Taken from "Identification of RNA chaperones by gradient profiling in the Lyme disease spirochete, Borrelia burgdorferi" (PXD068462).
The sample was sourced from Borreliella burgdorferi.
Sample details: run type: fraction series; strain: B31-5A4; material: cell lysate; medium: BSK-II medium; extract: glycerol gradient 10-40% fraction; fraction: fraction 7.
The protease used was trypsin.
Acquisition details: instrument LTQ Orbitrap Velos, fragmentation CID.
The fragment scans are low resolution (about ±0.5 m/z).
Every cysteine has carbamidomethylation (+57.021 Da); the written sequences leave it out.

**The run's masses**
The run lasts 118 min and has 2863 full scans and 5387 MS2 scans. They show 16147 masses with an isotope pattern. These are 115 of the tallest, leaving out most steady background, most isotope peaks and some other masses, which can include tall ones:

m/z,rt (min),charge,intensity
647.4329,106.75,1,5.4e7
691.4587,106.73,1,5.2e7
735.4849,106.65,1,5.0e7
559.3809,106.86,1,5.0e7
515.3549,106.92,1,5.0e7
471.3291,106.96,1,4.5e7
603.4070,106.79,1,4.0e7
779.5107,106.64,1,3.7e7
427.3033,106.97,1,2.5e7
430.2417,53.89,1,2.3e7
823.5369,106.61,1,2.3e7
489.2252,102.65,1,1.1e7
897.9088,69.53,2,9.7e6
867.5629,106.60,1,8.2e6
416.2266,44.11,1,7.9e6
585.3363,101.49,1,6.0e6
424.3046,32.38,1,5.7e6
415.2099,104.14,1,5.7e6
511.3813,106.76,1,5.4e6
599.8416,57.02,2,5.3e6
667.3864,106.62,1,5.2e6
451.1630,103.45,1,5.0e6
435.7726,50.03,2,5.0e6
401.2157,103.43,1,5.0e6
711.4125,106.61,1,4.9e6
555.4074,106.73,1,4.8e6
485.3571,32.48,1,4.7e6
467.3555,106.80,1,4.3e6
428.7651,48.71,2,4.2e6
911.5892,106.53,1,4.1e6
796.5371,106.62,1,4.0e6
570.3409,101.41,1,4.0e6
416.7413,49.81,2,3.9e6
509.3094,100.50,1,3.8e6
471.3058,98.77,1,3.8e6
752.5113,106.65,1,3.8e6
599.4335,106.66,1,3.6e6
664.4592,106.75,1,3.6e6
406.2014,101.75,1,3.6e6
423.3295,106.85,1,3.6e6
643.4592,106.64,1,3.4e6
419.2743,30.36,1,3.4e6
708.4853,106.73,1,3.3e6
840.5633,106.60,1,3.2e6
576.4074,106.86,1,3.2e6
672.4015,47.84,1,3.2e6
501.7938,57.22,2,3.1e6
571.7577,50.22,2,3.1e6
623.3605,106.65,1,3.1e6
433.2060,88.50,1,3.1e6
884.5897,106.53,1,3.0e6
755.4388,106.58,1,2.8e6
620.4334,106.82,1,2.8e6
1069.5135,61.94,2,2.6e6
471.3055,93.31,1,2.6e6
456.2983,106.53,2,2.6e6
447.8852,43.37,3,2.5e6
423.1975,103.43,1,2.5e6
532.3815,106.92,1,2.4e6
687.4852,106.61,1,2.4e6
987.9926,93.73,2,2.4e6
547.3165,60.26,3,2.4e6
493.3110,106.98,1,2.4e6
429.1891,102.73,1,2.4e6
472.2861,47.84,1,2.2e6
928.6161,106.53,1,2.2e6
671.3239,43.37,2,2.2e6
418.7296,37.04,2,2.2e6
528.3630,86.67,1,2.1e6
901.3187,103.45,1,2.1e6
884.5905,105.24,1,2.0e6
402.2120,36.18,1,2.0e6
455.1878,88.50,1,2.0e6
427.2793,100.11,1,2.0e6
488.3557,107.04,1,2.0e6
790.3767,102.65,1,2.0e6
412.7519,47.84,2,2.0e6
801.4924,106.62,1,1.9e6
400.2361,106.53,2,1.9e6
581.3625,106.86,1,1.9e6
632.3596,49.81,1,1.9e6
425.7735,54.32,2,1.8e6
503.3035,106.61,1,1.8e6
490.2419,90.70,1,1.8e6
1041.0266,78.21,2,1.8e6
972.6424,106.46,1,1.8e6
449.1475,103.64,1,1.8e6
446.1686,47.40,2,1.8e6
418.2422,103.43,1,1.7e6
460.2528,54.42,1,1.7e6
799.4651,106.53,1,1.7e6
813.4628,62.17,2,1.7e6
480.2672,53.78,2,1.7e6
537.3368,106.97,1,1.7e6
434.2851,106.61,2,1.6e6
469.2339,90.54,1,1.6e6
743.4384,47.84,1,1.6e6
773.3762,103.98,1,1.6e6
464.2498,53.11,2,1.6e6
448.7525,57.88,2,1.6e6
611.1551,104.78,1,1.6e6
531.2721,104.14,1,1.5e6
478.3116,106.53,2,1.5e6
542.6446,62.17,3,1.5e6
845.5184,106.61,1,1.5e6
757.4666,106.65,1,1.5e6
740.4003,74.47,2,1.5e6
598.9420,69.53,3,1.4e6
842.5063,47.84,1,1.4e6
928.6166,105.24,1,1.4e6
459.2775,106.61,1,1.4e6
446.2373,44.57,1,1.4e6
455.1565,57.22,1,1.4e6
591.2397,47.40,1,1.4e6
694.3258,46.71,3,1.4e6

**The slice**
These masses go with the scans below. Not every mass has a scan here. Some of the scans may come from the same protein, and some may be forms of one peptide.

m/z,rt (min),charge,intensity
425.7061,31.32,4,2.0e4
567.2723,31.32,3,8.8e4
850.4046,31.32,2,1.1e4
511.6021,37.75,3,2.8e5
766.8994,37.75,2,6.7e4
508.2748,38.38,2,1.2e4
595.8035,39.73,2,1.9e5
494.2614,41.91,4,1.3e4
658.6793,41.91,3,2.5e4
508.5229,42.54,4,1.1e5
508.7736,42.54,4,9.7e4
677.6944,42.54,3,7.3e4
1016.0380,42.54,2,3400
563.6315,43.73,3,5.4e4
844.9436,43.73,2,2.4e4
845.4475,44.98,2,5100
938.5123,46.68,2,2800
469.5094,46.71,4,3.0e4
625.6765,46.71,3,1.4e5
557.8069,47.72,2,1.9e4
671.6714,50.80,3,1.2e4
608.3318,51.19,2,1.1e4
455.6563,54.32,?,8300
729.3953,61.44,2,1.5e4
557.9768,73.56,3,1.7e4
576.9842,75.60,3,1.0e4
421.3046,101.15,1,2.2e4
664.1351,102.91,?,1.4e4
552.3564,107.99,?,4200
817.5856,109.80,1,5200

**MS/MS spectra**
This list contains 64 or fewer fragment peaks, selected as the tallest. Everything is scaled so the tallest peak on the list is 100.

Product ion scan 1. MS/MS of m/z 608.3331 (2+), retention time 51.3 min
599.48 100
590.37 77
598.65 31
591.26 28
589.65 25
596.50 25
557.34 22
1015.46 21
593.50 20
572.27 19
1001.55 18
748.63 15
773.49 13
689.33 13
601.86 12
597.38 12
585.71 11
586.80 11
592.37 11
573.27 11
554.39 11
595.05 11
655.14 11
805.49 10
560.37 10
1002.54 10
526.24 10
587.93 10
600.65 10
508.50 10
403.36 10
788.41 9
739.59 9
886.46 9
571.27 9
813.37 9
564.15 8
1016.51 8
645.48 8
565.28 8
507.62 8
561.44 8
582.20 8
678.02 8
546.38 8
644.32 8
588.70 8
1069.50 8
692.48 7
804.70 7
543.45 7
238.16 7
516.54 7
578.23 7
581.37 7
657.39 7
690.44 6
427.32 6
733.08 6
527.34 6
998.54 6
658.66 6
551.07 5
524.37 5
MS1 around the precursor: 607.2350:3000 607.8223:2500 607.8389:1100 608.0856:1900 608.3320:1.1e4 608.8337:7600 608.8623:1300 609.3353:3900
Assignment: TVEIEQLGQAK - confident, 99%
Protein: Chaperonin GroEL (groEL, P0C923)
Fragment assignments: 599.48 is precursor-H2O^2; 1015.46 is y9; 572.27 is b5; 773.49 is y7; 554.39 is b5-H2O; 508.50 is y9^2; 403.36 is y4; 886.46 is y8; 813.37 is b7; 1016.51 is y9 M+1; 644.32 is y6; 1069.50 is b10

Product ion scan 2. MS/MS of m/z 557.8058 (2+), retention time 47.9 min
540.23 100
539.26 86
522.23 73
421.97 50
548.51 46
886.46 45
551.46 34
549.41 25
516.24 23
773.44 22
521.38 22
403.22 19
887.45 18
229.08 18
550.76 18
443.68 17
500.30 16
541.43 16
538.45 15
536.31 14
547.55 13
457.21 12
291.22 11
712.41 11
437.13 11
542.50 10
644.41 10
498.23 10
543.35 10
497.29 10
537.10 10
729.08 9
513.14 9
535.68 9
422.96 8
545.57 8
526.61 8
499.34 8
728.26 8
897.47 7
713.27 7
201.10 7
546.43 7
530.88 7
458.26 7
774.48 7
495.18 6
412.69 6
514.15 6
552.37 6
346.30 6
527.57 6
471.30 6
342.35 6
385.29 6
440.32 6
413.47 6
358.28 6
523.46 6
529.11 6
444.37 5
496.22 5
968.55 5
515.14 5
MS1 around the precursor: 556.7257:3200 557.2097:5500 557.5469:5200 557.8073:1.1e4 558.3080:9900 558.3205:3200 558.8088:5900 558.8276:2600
Relative to scan 1, the neutral mass is about 101.05 Da lighter. The peaks in common include scan 1's y4, y6, y7 and y8. Shifted by that mass: that scan's b5 to 471.30 (b4 here), b7 to 712.41 (b6 here), b10 to 968.55 (b9 here).
Assignment: VEIEQLGQAK - confident, 99%
Protein: Chaperonin GroEL (groEL, P0C923)
Fragment assignments: 548.51 is precursor-H2O^2; 886.46 is y8; 516.24 is y5; 773.44 is y7; 403.22 is y4; 887.45 is y8 M+1; 229.08 is b2; 443.68 is y8^2; 712.41 is b6; 644.41 is y6; 897.47 is b8; 774.48 is y7 M+1; 346.30 is y3; 471.30 is b4; 385.29 is y4-H2O; 968.55 is b9

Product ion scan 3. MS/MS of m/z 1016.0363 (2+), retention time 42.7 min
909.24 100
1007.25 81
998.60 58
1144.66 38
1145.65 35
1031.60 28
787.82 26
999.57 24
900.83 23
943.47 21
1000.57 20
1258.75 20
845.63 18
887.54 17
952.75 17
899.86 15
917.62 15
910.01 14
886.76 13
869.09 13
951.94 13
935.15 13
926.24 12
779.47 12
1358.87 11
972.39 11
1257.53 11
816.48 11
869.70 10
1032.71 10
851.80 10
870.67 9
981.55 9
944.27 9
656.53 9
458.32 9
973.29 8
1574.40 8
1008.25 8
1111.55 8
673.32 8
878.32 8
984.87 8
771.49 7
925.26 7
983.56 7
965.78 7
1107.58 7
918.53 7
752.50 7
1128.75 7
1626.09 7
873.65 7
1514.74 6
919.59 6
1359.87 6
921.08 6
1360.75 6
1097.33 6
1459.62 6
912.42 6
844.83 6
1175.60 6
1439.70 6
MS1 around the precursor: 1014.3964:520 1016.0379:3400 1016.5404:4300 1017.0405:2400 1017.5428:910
Assignment: VDKDNTTIINTGNKEQIK - confident, 99%
Protein: Chaperonin GroEL (groEL, P0C923)
Fragment assignments: 909.24 is y16^2; 1007.25 is precursor-H2O^2; 1144.66 is y10; 1031.60 is y9; 787.82 is y14^2; 887.54 is b8; 917.62 is y8; 1358.87 is y12; 816.48 is y7; 1032.71 is y9 M+1; 458.32 is b4; 673.32 is b6; 983.56 is b9-NH3; 918.53 is y8 M+1; 1514.74 is b14; 1359.87 is y12 M+1

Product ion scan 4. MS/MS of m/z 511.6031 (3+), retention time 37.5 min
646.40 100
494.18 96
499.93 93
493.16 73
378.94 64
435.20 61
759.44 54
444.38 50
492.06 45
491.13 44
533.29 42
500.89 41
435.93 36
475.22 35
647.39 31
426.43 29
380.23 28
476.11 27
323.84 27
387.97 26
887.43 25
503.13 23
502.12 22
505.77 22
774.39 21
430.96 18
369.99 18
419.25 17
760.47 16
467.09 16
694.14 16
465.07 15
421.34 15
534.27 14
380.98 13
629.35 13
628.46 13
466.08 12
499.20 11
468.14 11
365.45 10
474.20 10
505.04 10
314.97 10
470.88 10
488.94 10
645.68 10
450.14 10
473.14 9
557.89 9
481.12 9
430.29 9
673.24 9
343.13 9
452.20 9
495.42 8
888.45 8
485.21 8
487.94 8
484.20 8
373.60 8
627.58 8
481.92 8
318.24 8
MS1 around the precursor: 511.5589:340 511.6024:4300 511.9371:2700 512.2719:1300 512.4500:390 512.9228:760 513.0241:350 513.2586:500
Compared with scan 3, this peptide measures about 498.27 Da lighter. Recurring here: scan 3's b6 and b8. Moved by the same mass: scan 3's y7 to 318.24 (y3 here), y8 to 419.25 (y4 here), y9 to 533.29 (y5 here), y10 to 646.40 (y6 here).
Assignment: VDKDNTTIINTGNK - confident, 99%
Protein: Chaperonin GroEL (groEL, P0C923)
Fragment assignments: 646.40 is y6; 759.44 is y7; 444.38 is b8^2; 533.29 is y5; 647.39 is y6 M+1; 380.23 is y7^2; 323.84 is y6^2; 387.97 is b7^2; 887.43 is b8; 505.77 is precursor-H2O^3; 774.39 is b7; 430.96 is y8^2; 419.25 is y4; 760.47 is y7 M+1; 694.14 is b13^2; 534.27 is y5 M+1; 629.35 is y6-NH3; 557.89 is b10^2; 673.24 is b6; 343.13 is b3; 888.45 is b8 M+1; 318.24 is y3

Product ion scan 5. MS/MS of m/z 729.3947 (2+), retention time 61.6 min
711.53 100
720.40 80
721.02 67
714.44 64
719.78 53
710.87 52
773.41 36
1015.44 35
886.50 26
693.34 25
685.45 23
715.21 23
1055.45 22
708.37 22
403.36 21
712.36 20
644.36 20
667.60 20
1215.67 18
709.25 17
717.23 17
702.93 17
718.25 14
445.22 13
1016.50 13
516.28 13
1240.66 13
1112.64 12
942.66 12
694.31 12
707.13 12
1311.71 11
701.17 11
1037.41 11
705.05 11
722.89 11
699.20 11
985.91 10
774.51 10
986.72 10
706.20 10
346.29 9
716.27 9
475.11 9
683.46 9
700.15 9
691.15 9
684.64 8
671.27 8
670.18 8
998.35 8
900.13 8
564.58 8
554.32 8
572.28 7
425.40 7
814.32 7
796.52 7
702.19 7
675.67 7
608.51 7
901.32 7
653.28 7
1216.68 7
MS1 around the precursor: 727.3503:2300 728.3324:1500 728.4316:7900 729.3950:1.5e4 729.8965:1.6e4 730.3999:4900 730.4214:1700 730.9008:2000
Relative to scan 1, the neutral mass is about 242.12 Da heavier. Recurring here: that scan's y4, y6, y7, y8 and y9. Moved by the same mass: scan 1's b5 to 814.32 (b7 here), b7 to 1055.45 (b9 here), b10 to 1311.71 (b12 here).
Assignment: LETVEIEQLGQAK - confident, 99%
Protein: Chaperonin GroEL (groEL, P0C923)
Fragment assignments: 720.40 is precursor-H2O^2; 773.41 is y7; 1015.44 is y9; 886.50 is y8; 685.45 is b6; 1055.45 is b9; 403.36 is y4; 644.36 is y6; 1215.67 is y11; 1016.50 is y9 M+1; 516.28 is y5; 1240.66 is b11; 1112.64 is b10; 1311.71 is b12; 774.51 is y7 M+1; 346.29 is y3; 554.32 is b5-H2O; 572.28 is b5; 425.40 is b4-H2O; 814.32 is b7; 796.52 is b7-H2O; 608.51 is y11^2; 1216.68 is y11 M+1

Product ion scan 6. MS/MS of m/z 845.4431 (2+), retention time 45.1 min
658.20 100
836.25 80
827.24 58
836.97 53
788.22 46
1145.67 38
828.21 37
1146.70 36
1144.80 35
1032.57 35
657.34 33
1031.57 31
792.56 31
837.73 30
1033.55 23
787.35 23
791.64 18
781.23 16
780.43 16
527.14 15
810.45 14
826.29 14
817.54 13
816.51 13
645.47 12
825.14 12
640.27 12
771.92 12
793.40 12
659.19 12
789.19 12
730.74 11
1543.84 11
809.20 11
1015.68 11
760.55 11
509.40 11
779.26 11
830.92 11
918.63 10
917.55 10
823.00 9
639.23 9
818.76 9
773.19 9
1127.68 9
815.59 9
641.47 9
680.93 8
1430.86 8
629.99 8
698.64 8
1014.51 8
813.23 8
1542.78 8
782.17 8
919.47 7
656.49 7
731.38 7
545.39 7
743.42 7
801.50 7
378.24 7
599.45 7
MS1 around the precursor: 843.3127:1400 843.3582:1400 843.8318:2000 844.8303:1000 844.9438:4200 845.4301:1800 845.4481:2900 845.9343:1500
Assignment: DNTTIINTGN[+0.9840]KEQIK - possible, 50%; DNTTIIN[+0.9840]TGNKEQIK - unlikely, 25%; DNTTIINTGNKEQIK picked at isotope +1 - unlikely, 10%; something unlisted - unlikely, 15%
The extra dalton could be deamidation or an isotope peak.
Protein: Chaperonin GroEL (groEL, P0C923)
Fragment assignments for the first candidate: 658.20 is b6; 836.25 is precursor-H2O^2; 788.22 is y14^2; 1145.67 is y10; 1032.57 is y9; 1033.55 is y9 M+1; 817.54 is y7; 645.47 is y5; 659.19 is b6 M+1; 1543.84 is b14; 760.55 is y6; 918.63 is y8; 1127.68 is y10-H2O; 1430.86 is b13; 629.99 is y11^2; 1014.51 is y9-H2O; 919.47 is y8 M+1; 545.39 is b5; 743.42 is y6-NH3

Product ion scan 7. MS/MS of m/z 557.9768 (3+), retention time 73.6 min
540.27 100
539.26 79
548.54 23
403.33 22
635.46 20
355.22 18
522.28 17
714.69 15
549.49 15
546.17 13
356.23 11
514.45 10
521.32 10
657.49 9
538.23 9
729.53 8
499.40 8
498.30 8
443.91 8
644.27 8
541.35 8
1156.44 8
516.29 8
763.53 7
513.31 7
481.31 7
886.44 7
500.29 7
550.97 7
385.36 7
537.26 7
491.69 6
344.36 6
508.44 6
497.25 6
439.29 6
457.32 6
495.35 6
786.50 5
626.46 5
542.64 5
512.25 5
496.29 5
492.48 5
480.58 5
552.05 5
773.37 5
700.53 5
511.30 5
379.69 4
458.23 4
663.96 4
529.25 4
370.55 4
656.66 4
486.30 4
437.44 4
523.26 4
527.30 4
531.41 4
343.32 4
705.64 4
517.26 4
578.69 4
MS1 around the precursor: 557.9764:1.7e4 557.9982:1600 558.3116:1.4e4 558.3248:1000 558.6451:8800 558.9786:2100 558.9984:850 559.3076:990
Against scan 5, this peptide measures about 214.13 Da heavier. Recurring here: scan 5's y4, y5, y6, y7 and y8. Moved by the same mass: that scan's b5 to 786.50 (b7 here).
Assignment: LTLETVEIEQLGQAK - confident, 99%
Protein: Chaperonin GroEL (groEL, P0C923)
Fragment assignments: 540.27 is b5-H2O; 403.33 is y4; 635.46 is b11^2; 657.49 is b6; 729.53 is y13^2; 499.40 is y9-H2O^2 or y5-NH3; 498.30 is y5-H2O; 443.91 is y8^2; 644.27 is y6; 541.35 is b5-H2O M+1; 516.29 is y5; 763.53 is b14^2; 886.44 is y8; 508.44 is y9^2; 439.29 is b4-H2O; 457.32 is b4; 786.50 is b7; 773.37 is y7

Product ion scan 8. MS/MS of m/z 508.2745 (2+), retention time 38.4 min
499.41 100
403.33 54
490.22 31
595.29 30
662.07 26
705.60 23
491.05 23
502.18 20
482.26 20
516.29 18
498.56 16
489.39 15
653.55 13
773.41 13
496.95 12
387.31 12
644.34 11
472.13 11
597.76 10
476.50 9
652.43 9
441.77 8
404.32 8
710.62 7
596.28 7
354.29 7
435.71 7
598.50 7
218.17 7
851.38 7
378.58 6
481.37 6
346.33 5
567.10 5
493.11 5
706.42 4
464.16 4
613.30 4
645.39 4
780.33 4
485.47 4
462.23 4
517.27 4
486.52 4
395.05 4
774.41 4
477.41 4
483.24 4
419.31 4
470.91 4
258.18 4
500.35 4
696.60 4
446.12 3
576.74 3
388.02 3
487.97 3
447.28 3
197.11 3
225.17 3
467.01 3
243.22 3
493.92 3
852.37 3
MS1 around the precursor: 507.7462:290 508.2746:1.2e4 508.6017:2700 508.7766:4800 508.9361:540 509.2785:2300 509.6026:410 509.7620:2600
Against scan 2, this peptide measures about 99.06 Da lighter. Shared peaks include scan 2's y3, y4, y5, y6 and y7. Shifted by that mass: that scan's b6 to 613.30 (b5 here).
Assignment: EIEQLGQAK - confident, 99%
Protein: Chaperonin GroEL (groEL, P0C923)
Fragment assignments: 499.41 is precursor-H2O^2; 403.33 is y4; 595.29 is b5-H2O; 482.26 is b4-H2O; 516.29 is y5; 773.41 is y7; 387.31 is y7^2; 644.34 is y6; 652.43 is b6-H2O; 404.32 is y4 M+1; 354.29 is b3-H2O; 218.17 is y2; 851.38 is b8-H2O; 346.33 is y3; 613.30 is b5; 645.39 is y6 M+1; 780.33 is b7-H2O; 517.27 is y5 M+1; 774.41 is y7 M+1; 225.17 is b2-H2O; 243.22 is b2

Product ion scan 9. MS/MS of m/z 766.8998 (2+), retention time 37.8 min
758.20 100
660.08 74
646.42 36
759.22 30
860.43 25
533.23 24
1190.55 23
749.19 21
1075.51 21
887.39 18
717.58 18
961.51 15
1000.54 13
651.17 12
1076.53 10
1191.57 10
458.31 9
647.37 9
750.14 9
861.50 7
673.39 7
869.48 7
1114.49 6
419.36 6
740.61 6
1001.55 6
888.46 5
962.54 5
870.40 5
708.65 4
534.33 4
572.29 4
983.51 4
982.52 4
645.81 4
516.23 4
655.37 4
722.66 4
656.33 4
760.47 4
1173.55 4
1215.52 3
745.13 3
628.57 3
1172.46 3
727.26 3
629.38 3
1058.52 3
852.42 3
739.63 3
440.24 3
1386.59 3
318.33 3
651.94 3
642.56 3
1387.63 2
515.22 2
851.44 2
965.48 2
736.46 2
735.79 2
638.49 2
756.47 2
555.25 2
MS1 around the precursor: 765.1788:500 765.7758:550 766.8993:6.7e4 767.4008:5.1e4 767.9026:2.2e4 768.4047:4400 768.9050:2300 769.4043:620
Same neutral mass as scan 4, at another charge and at about the same time. Shared peaks include that scan's b6, b8, y5 and y6.
Assignment: VDKDNTTIINTGNK - confident, 99%
Protein: Chaperonin GroEL (groEL, P0C923)
Fragment assignments: 758.20 is precursor-H2O^2; 660.08 is y12^2; 646.42 is y6; 860.43 is y8; 533.23 is y5; 1190.55 is y11; 1075.51 is y10; 887.39 is b8; 717.58 is y13^2; 961.51 is y9; 1000.54 is b9; 1076.53 is y10 M+1; 1191.57 is y11 M+1; 458.31 is b4; 647.37 is y6 M+1; 861.50 is y8 M+1; 673.39 is b6; 869.48 is b8-H2O; 1114.49 is b10; 1001.55 is b9 M+1; 888.46 is b8 M+1; 962.54 is y9 M+1; 534.33 is y5 M+1; 572.29 is b5; 983.51 is b9-NH3; 982.52 is b9-H2O; 516.23 is y5-NH3; 655.37 is b6-H2O; 1173.55 is y11-NH3; 1215.52 is b11; 1172.46 is y11-H2O; 1058.52 is y10-NH3; 440.24 is b4-H2O; 1386.59 is b13; 1387.63 is b13 M+1; 515.22 is y5-H2O; 555.25 is b5-NH3

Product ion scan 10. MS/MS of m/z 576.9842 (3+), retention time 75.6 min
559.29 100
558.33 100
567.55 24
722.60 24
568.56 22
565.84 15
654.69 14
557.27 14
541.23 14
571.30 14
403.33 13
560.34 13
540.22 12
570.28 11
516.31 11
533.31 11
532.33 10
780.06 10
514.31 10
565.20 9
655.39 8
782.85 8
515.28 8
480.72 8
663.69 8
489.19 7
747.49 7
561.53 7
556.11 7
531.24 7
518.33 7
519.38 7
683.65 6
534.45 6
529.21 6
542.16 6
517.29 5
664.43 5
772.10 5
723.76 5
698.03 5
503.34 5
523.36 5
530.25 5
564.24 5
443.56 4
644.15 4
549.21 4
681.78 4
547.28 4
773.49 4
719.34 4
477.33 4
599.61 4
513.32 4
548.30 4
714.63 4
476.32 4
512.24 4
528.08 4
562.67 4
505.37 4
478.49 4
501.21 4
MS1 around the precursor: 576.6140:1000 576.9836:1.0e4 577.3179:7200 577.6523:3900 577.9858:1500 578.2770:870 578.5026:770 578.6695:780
Compared with scan 7, this peptide measures about 57.02 Da heavier. Shared peaks include that scan's y4, y5 and y7. Shifted by that mass: scan 7's b4 to 514.31 (b5 here).
Assignment: GLTLETVEIEQLGQAK - likely, 75%; something unlisted - unlikely, 25%
Protein: Chaperonin GroEL (groEL, P0C923), if the peptide is right
Fragment assignments: 571.30 is precursor-H2O^3; 403.33 is y4; 516.31 is y5; 780.06 is y14^2; 514.31 is b5; 773.49 is y7

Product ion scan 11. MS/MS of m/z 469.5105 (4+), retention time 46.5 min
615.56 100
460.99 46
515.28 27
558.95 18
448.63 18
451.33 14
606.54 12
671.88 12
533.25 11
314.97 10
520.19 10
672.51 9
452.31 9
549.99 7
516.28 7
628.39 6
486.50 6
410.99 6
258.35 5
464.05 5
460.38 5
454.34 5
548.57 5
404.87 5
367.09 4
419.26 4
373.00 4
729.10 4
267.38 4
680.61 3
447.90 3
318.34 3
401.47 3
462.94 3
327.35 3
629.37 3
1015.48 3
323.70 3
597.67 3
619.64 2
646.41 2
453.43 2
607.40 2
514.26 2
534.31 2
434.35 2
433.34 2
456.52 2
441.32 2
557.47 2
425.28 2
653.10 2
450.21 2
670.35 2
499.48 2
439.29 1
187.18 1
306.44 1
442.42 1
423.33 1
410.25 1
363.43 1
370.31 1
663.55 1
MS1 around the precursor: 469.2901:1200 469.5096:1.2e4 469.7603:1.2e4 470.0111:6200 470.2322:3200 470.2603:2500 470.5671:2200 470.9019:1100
Compared with scan 4, the neutral mass is about 342.23 Da heavier. Recurring here: scan 4's y3, y4, y5, y6 and y6^2. Moved by the same mass, divided by the ion's charge: that scan's b6 to 1015.48 (b9 here), b7^2 to 558.95 (b10^2 here), b8^2 to 615.56 (b11^2 here), b10^2 to 729.10 (b13^2 here).
Assignment: TIKVDKDNTTIINTGNK - confident, 99%
Protein: Chaperonin GroEL (groEL, P0C923)
Fragment assignments: 615.56 is b11^2; 515.28 is y5-H2O; 558.95 is b10^2; 448.63 is b12^3 or b8-H2O^2; 606.54 is b11-H2O^2; 671.88 is b12^2; 533.25 is y5; 520.19 is b14^3; 628.39 is y6-H2O; 419.26 is y4; 729.10 is b13^2; 318.34 is y3; 1015.48 is b9; 323.70 is y6^2; 646.41 is y6; 534.31 is y5 M+1

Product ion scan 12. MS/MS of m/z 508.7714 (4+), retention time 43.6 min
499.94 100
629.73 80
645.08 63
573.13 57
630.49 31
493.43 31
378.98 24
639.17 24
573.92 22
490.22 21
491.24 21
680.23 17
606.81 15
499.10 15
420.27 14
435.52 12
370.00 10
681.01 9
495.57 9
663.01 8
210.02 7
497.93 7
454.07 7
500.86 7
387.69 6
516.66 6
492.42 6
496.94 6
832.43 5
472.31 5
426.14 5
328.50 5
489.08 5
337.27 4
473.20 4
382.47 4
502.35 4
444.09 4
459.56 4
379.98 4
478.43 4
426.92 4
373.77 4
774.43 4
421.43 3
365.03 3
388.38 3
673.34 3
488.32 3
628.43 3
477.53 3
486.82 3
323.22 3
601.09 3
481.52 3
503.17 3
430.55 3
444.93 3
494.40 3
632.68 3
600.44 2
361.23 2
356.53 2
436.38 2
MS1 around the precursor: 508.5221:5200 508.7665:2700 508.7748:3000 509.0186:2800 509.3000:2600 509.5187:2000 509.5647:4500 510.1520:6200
Assignment: VDKDNTTIINTGN[+0.9840]KEQIK - possible, 45%; VDKDNTTIIN[+0.9840]TGNKEQIK - unlikely, 35%; VDKDNTTIINTGNKEQIK picked at isotope +1 - unlikely, 5%
The extra dalton could be deamidation or an isotope peak.
Protein: Chaperonin GroEL (groEL, P0C923)
Fragment assignments for the first candidate: 629.73 is y11^2 or b17^3; 645.08 is y17^3 or y5; 573.13 is y10^2; 680.23 is y12^2; 606.81 is y16^3; 420.27 is y11^3; 774.43 is b7; 673.34 is b6

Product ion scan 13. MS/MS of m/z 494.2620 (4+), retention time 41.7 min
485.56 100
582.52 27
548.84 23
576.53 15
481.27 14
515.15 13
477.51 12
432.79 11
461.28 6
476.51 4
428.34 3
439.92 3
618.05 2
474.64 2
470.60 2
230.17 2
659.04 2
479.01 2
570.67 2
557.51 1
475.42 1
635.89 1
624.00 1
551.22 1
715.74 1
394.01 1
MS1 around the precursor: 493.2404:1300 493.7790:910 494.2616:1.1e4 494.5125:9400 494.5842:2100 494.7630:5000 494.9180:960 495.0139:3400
Assignment: DNTTIINTGNKEQIKER - confident, 99%
Protein: Chaperonin GroEL (groEL, P0C923)
Fragment assignments: 582.52 is y15^3; 548.84 is y14^3; 576.53 is y15-H2O^3; 515.15 is y13^3; 477.51 is y12^3; 428.34 is b8-H2O^2; 439.92 is y11^3

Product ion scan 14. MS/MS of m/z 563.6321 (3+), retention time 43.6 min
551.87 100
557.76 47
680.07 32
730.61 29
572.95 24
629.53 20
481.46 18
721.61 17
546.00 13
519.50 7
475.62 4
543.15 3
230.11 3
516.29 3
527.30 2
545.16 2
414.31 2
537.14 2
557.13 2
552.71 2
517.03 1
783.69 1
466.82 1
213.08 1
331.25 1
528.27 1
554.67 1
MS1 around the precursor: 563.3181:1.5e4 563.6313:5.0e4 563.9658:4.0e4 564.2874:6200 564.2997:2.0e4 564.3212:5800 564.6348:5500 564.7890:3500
Assignment: DNTTIINTGNKEQIK - probable, 90%
Protein: Chaperonin GroEL (groEL, P0C923)
Fragment assignments: 557.76 is precursor-H2O^3; 680.07 is y12^2; 730.61 is y13^2; 572.95 is y10^2; 629.53 is y11^2; 481.46 is y13-H2O^3; 721.61 is y13-H2O^2; 230.11 is b2; 516.29 is y9^2; 527.30 is b5-H2O; 545.16 is b5; 528.27 is b5-H2O M+1

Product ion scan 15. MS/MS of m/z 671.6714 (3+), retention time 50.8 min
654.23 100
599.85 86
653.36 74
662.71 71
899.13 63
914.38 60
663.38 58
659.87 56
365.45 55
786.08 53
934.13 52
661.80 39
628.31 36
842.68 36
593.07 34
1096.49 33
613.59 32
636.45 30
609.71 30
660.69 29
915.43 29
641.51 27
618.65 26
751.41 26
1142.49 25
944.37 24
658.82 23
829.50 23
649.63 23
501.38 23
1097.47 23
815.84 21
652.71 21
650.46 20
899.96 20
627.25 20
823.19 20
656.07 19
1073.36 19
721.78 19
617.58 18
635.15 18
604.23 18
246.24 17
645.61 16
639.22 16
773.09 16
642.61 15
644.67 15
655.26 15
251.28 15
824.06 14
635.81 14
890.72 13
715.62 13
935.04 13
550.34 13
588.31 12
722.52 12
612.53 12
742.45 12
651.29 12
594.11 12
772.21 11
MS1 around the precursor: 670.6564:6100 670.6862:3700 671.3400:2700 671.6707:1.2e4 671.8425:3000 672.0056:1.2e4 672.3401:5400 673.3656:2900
Assignment: SELIKKQIEDSTSEYDK - confident, 99%
Protein: Chaperonin GroEL (groEL, P0C923)
Fragment assignments: 599.85 is y15^3; 899.13 is y15^2; 786.08 is y13^2; 934.13 is b16^2; 842.68 is y14^2; 593.07 is b10^2; 636.45 is b11^2; 944.37 is y8; 829.50 is y7; 1073.36 is y9; 742.45 is y6

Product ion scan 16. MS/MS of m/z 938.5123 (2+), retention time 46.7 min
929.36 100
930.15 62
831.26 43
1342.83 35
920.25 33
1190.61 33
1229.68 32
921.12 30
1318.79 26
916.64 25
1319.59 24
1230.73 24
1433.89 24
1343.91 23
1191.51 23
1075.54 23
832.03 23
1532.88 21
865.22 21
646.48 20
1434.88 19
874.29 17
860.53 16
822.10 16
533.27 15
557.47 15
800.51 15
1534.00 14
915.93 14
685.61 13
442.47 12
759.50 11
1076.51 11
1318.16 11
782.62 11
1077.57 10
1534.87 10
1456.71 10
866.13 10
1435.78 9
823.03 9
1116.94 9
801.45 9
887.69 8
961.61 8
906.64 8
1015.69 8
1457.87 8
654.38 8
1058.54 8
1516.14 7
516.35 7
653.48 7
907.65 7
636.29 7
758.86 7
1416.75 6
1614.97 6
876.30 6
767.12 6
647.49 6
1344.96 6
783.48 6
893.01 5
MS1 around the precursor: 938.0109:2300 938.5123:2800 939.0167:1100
Assignment: TIKVDKDNTTIINTGNK picked at isotope +1 - confident, 99%
Protein: Chaperonin GroEL (groEL, P0C923)
Fragment assignments: 929.36 is precursor-H2O^2; 831.26 is y15^2; 1342.83 is b12; 1190.61 is y11; 1229.68 is b11; 1318.79 is y12; 1230.73 is b11 M+1; 1433.89 is y13; 1343.91 is b12 M+1; 1191.51 is y11 M+1; 1075.54 is y10; 1532.88 is y14; 865.22 is b16^2; 646.48 is y6; 1434.88 is y13 M+1; 860.53 is y8; 822.10 is y15-H2O^2; 533.27 is y5; 557.47 is b5; 800.51 is b7; 1534.00 is y14 M+1; 685.61 is b6; 442.47 is b4; 759.50 is y7; 1076.51 is y10 M+1; 782.62 is b7-H2O; 1456.71 is b13; 801.45 is b7 M+1; 887.69 is y16^2; 961.61 is y9; 1015.69 is b9; 1457.87 is b13 M+1; 1058.54 is y10-NH3; 516.35 is y5-NH3; 1416.75 is y13-NH3; 1614.97 is b15; 767.12 is y14^2; 647.49 is y6 M+1

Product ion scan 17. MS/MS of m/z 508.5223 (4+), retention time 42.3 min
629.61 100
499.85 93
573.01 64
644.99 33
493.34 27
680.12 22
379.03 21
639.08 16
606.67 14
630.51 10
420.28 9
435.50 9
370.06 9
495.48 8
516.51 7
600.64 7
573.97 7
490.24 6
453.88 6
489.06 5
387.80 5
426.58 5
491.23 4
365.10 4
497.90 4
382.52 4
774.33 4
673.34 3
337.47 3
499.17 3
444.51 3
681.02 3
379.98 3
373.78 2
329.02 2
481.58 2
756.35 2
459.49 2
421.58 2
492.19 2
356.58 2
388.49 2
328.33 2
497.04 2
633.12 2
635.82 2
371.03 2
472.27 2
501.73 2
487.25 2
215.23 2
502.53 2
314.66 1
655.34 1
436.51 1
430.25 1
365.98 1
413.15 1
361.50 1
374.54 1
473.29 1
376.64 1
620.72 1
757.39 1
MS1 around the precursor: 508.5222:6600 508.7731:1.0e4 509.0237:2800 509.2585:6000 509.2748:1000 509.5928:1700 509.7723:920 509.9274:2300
Against scan 14, this peptide measures about 342.19 Da heavier. Shared peaks include scan 14's y9^2, y10^2, y11^2 and y12^2.
Assignment: VDKDNTTIINTGNKEQIK - confident, 99%
Protein: Chaperonin GroEL (groEL, P0C923)
Fragment assignments: 629.61 is y11^2; 573.01 is y10^2; 644.99 is y17^3; 680.12 is y12^2; 606.67 is y16^3; 420.28 is y11^3; 516.51 is y9^2; 774.33 is b7; 673.34 is b6; 756.35 is b7-H2O; 757.39 is b7-H2O M+1

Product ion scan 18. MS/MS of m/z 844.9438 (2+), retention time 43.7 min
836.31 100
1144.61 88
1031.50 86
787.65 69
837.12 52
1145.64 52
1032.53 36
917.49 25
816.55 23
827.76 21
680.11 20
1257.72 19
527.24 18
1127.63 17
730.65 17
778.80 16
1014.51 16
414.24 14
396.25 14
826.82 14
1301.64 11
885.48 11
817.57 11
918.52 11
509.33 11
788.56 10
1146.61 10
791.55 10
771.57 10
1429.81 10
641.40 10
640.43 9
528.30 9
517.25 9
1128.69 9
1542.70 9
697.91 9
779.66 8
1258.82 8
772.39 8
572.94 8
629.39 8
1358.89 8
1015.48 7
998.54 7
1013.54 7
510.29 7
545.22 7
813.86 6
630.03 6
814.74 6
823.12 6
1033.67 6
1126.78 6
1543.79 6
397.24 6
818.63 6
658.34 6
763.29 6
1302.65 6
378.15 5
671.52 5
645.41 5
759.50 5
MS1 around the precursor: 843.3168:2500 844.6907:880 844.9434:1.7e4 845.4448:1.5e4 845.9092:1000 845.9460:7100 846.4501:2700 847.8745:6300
The same neutral mass as scan 14, at another charge and at about the same time. Shared peaks include scan 14's b5, y10^2, y11^2, y12^2 and y13^2.
Assignment: DNTTIINTGNKEQIK - confident, 99%
Protein: Chaperonin GroEL (groEL, P0C923)
Fragment assignments: 836.31 is precursor-H2O^2; 1144.61 is y10; 1031.50 is y9; 787.65 is y14^2; 1145.64 is y10 M+1; 1032.53 is y9 M+1; 917.49 is y8; 816.55 is y7; 680.11 is y12^2; 1257.72 is y11; 527.24 is b5-H2O; 1127.63 is y10-NH3; 730.65 is y13^2; 1014.51 is y9-NH3; 414.24 is b4-H2O; 1301.64 is b12; 817.57 is y7 M+1; 918.52 is y8 M+1; 1429.81 is b13; 641.40 is b6-NH3; 640.43 is b6-H2O; 517.25 is y4; 1128.69 is y10-NH3 M+1; 1542.70 is b14; 1258.82 is y11 M+1; 572.94 is y10^2; 629.39 is y11^2; 1358.89 is y12; 1015.48 is y9-NH3 M+1; 1013.54 is y9-H2O; 545.22 is b5; 1543.79 is b14 M+1; 658.34 is b6; 1302.65 is b12 M+1; 645.41 is y5; 759.50 is y6

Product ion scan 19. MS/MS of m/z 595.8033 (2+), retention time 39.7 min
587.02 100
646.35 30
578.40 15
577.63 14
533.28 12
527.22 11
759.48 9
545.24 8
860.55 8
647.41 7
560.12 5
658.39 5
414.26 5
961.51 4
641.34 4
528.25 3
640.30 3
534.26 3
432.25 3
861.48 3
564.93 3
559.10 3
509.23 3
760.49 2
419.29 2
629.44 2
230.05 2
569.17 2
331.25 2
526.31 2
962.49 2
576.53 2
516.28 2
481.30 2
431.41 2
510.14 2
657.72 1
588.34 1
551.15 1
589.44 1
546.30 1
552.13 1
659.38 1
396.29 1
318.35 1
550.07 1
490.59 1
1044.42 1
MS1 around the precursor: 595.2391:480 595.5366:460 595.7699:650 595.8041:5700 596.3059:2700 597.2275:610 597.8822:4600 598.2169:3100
Relative to scan 9, this peptide measures about 342.19 Da lighter. Recurring here: scan 9's y5, y6, y8 and y9. Moved by the same mass: that scan's b5 to 230.05 (b2 here), b8 to 545.24 (b5 here), b9 to 658.39 (b6 here).
Assignment: DNTTIINTGNK - confident, 99%
Protein: Chaperonin GroEL (groEL, P0C923)
Fragment assignments: 587.02 is precursor-H2O^2; 646.35 is y6; 533.28 is y5; 527.22 is b5-H2O; 759.48 is y7; 545.24 is b5; 860.55 is y8; 647.41 is y6 M+1; 658.39 is b6; 414.26 is b4-H2O; 961.51 is y9; 641.34 is b6-NH3; 640.30 is b6-H2O; 534.26 is y5 M+1; 432.25 is b4; 861.48 is y8 M+1; 760.49 is y7 M+1; 419.29 is y4; 629.44 is y6-NH3; 230.05 is b2; 962.49 is y9 M+1; 546.30 is b5 M+1; 659.38 is b6 M+1

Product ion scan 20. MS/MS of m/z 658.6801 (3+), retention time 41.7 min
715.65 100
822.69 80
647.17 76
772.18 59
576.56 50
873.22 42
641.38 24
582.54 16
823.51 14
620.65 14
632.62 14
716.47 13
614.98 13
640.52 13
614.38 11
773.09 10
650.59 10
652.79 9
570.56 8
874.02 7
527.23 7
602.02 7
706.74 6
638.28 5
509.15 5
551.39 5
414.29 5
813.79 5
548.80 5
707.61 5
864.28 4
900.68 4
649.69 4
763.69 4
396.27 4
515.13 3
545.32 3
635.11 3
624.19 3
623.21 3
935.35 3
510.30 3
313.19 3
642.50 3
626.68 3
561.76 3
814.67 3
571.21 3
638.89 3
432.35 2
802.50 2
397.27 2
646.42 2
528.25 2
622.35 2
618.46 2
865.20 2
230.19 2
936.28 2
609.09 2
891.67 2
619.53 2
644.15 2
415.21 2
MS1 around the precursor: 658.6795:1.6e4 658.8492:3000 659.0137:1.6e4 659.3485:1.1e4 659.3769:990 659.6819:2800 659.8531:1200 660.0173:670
Relative to scan 14, the neutral mass is about 285.14 Da heavier. Shared peaks include scan 14's b2. Shifted by that mass, divided by the ion's charge: that scan's y12^2 to 822.69 (y14^2 here), y13^2 to 873.22 (y15^2 here).
Assignment: DNTTIINTGNKEQIKER - confident, 99%
Protein: Chaperonin GroEL (groEL, P0C923)
Fragment assignments: 715.65 is y12^2 or b13^2; 822.69 is y14^2; 772.18 is y13^2 or b14^2; 873.22 is y15^2; 641.38 is b6-NH3; 582.54 is y15^3; 620.65 is y16^3; 640.52 is b6-H2O; 652.79 is precursor-H2O^3; 602.02 is y10^2; 551.39 is y9^2; 900.68 is b16^2; 313.19 is b3-H2O; 642.50 is b6-NH3 M+1; 802.50 is y6; 230.19 is b2

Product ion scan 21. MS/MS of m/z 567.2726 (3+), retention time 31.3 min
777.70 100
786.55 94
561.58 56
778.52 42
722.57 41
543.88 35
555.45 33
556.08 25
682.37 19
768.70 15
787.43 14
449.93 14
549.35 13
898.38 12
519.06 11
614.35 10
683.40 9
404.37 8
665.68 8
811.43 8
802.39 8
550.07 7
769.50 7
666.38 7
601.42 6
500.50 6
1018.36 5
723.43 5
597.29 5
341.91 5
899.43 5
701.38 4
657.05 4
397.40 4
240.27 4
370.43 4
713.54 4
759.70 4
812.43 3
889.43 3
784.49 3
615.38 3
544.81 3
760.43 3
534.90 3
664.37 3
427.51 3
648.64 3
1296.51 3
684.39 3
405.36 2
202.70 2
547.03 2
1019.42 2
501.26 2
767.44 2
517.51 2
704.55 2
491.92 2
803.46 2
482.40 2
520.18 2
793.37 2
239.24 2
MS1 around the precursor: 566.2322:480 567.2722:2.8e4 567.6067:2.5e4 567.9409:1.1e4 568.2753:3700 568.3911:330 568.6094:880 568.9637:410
Assignment: KQIEDSTSEYDKEK - confident, 99%
Protein: Chaperonin GroEL (groEL, P0C923)
Fragment assignments: 777.70 is b13^2; 786.55 is y13^2; 561.58 is precursor-H2O^3; 722.57 is y12^2; 543.88 is y9^2; 682.37 is y5; 768.70 is b13-H2O^2 or b13-NH3^2; 449.93 is y7^2; 898.38 is y7; 614.35 is b5; 404.37 is y3; 665.68 is y11^2; 811.43 is y6; 802.39 is b7; 601.42 is y10^2; 500.50 is y8^2; 1018.36 is b9; 597.29 is b5-NH3; 899.43 is y7 M+1; 701.38 is b6; 812.43 is y6 M+1; 889.43 is b8; 784.49 is b7-H2O; 615.38 is b5 M+1; 664.37 is y5-H2O; 1296.51 is b11; 405.36 is y3 M+1; 202.70 is y3^2; 1019.42 is b9 M+1; 803.46 is b7 M+1; 793.37 is y6-H2O; 239.24 is b2-H2O

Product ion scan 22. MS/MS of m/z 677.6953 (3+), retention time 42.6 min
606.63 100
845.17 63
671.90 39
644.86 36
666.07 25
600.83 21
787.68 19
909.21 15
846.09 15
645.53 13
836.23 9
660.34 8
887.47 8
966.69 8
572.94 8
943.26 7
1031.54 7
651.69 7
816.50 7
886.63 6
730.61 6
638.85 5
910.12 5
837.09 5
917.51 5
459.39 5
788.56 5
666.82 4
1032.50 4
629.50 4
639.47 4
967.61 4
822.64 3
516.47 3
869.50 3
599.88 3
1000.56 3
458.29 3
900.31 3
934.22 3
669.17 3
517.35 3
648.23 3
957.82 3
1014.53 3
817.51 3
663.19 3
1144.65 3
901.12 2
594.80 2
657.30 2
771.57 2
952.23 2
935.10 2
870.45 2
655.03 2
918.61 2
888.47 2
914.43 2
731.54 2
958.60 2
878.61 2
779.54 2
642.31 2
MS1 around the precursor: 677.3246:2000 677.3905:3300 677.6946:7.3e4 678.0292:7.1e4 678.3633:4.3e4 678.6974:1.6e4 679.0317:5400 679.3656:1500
Same neutral mass as scan 17, in a different charge state and at about the same time. The peaks in common include that scan's y9^2, y10^2, y11^2, y16^3 and y17^3.
Assignment: VDKDNTTIINTGNKEQIK - confident, 99%
Protein: Chaperonin GroEL (groEL, P0C923)
Fragment assignments: 606.63 is y16^3; 845.17 is y15^2; 671.90 is precursor-H2O^3; 644.86 is y17^3; 787.68 is y14^2; 909.21 is y16^2; 645.53 is y5; 836.23 is y15-H2O^2; 887.47 is b8; 966.69 is y17^2; 572.94 is y10^2; 1031.54 is y9; 816.50 is y7; 730.61 is y13^2; 917.51 is y8; 1032.50 is y9 M+1; 629.50 is y11^2; 516.47 is y9^2; 869.50 is b8-H2O; 1000.56 is b9; 458.29 is b4; 817.51 is y7 M+1; 1144.65 is y10; 918.61 is y8 M+1; 888.47 is b8 M+1

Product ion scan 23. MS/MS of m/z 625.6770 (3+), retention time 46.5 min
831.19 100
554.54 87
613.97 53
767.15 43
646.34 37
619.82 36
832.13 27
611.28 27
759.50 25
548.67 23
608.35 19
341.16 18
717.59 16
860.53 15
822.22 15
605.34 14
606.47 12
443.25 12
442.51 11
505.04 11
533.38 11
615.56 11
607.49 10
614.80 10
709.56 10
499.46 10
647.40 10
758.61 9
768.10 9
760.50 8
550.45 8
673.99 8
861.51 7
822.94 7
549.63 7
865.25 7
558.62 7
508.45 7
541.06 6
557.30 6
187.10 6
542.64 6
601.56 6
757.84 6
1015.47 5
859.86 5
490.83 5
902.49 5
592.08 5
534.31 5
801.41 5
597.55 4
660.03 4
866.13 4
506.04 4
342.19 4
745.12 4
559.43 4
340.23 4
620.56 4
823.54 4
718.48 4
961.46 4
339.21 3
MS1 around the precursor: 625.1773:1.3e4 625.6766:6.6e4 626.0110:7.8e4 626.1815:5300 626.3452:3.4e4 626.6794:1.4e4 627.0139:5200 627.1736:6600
The same neutral mass as scan 11, in a different charge state and at about the same time. Recurring here: that scan's b9, b11^2, y5 and y6.
Assignment: TIKVDKDNTTIINTGNK - confident, 99%
Protein: Chaperonin GroEL (groEL, P0C923)
Fragment assignments: 831.19 is y15^2; 554.54 is y15^3; 767.15 is y14^2; 646.34 is y6; 619.82 is precursor-H2O^3; 759.50 is y7; 717.59 is y13^2; 860.53 is y8; 822.22 is y15-H2O^2; 442.51 is b4 or b12-H2O^3; 533.38 is y5; 615.56 is b11^2; 499.46 is b9-H2O^2; 647.40 is y6 M+1; 760.50 is y7 M+1; 861.51 is y8 M+1; 865.25 is b16^2; 508.45 is b9^2; 557.30 is b5; 187.10 is a2; 1015.47 is b9; 534.31 is y5 M+1; 660.03 is y12^2; 961.46 is y9

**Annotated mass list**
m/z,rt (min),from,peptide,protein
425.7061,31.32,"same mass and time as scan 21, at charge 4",KQIEDSTSEYDKEK,groEL
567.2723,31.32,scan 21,KQIEDSTSEYDKEK,groEL
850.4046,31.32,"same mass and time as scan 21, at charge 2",KQIEDSTSEYDKEK,groEL
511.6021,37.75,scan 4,VDKDNTTIINTGNK,groEL
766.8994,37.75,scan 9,VDKDNTTIINTGNK,groEL
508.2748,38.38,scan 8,EIEQLGQAK,groEL
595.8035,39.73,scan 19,DNTTIINTGNK,groEL
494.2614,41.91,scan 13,DNTTIINTGNKEQIKER,groEL
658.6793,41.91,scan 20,DNTTIINTGNKEQIKER,groEL
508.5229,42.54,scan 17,VDKDNTTIINTGNKEQIK,groEL
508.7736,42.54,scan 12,VDKDNTTIINTGN[+0.9840]KEQIK (uncertain),groEL
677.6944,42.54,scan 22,VDKDNTTIINTGNKEQIK,groEL
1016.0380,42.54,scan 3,VDKDNTTIINTGNKEQIK,groEL
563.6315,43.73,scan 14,DNTTIINTGNKEQIK,groEL
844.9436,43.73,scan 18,DNTTIINTGNKEQIK,groEL
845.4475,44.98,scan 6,DNTTIINTGN[+0.9840]KEQIK (uncertain),groEL
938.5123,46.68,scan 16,TIKVDKDNTTIINTGNK picked at isotope +1,groEL
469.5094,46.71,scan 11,TIKVDKDNTTIINTGNK,groEL
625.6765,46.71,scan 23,TIKVDKDNTTIINTGNK,groEL
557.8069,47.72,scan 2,VEIEQLGQAK,groEL
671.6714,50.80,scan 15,SELIKKQIEDSTSEYDK,groEL
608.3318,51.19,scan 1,TVEIEQLGQAK,groEL
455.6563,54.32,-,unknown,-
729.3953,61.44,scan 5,LETVEIEQLGQAK,groEL
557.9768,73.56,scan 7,LTLETVEIEQLGQAK,groEL
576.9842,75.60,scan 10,GLTLETVEIEQLGQAK (uncertain),"groEL, if the peptide is right"
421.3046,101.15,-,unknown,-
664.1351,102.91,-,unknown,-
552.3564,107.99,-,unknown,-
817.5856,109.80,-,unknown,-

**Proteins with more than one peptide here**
- Scans 1, 2, 3, 4, 5, 6, 7, 8, 9, 11, 12, 13, 14, 15, 16, 17, 18, 19, 20, 21, 22 and 23: 13 peptides of Chaperonin GroEL (groEL, P0C923). These scans cover residues 306-362 of its 545 residues. Scan 10 may belong here too.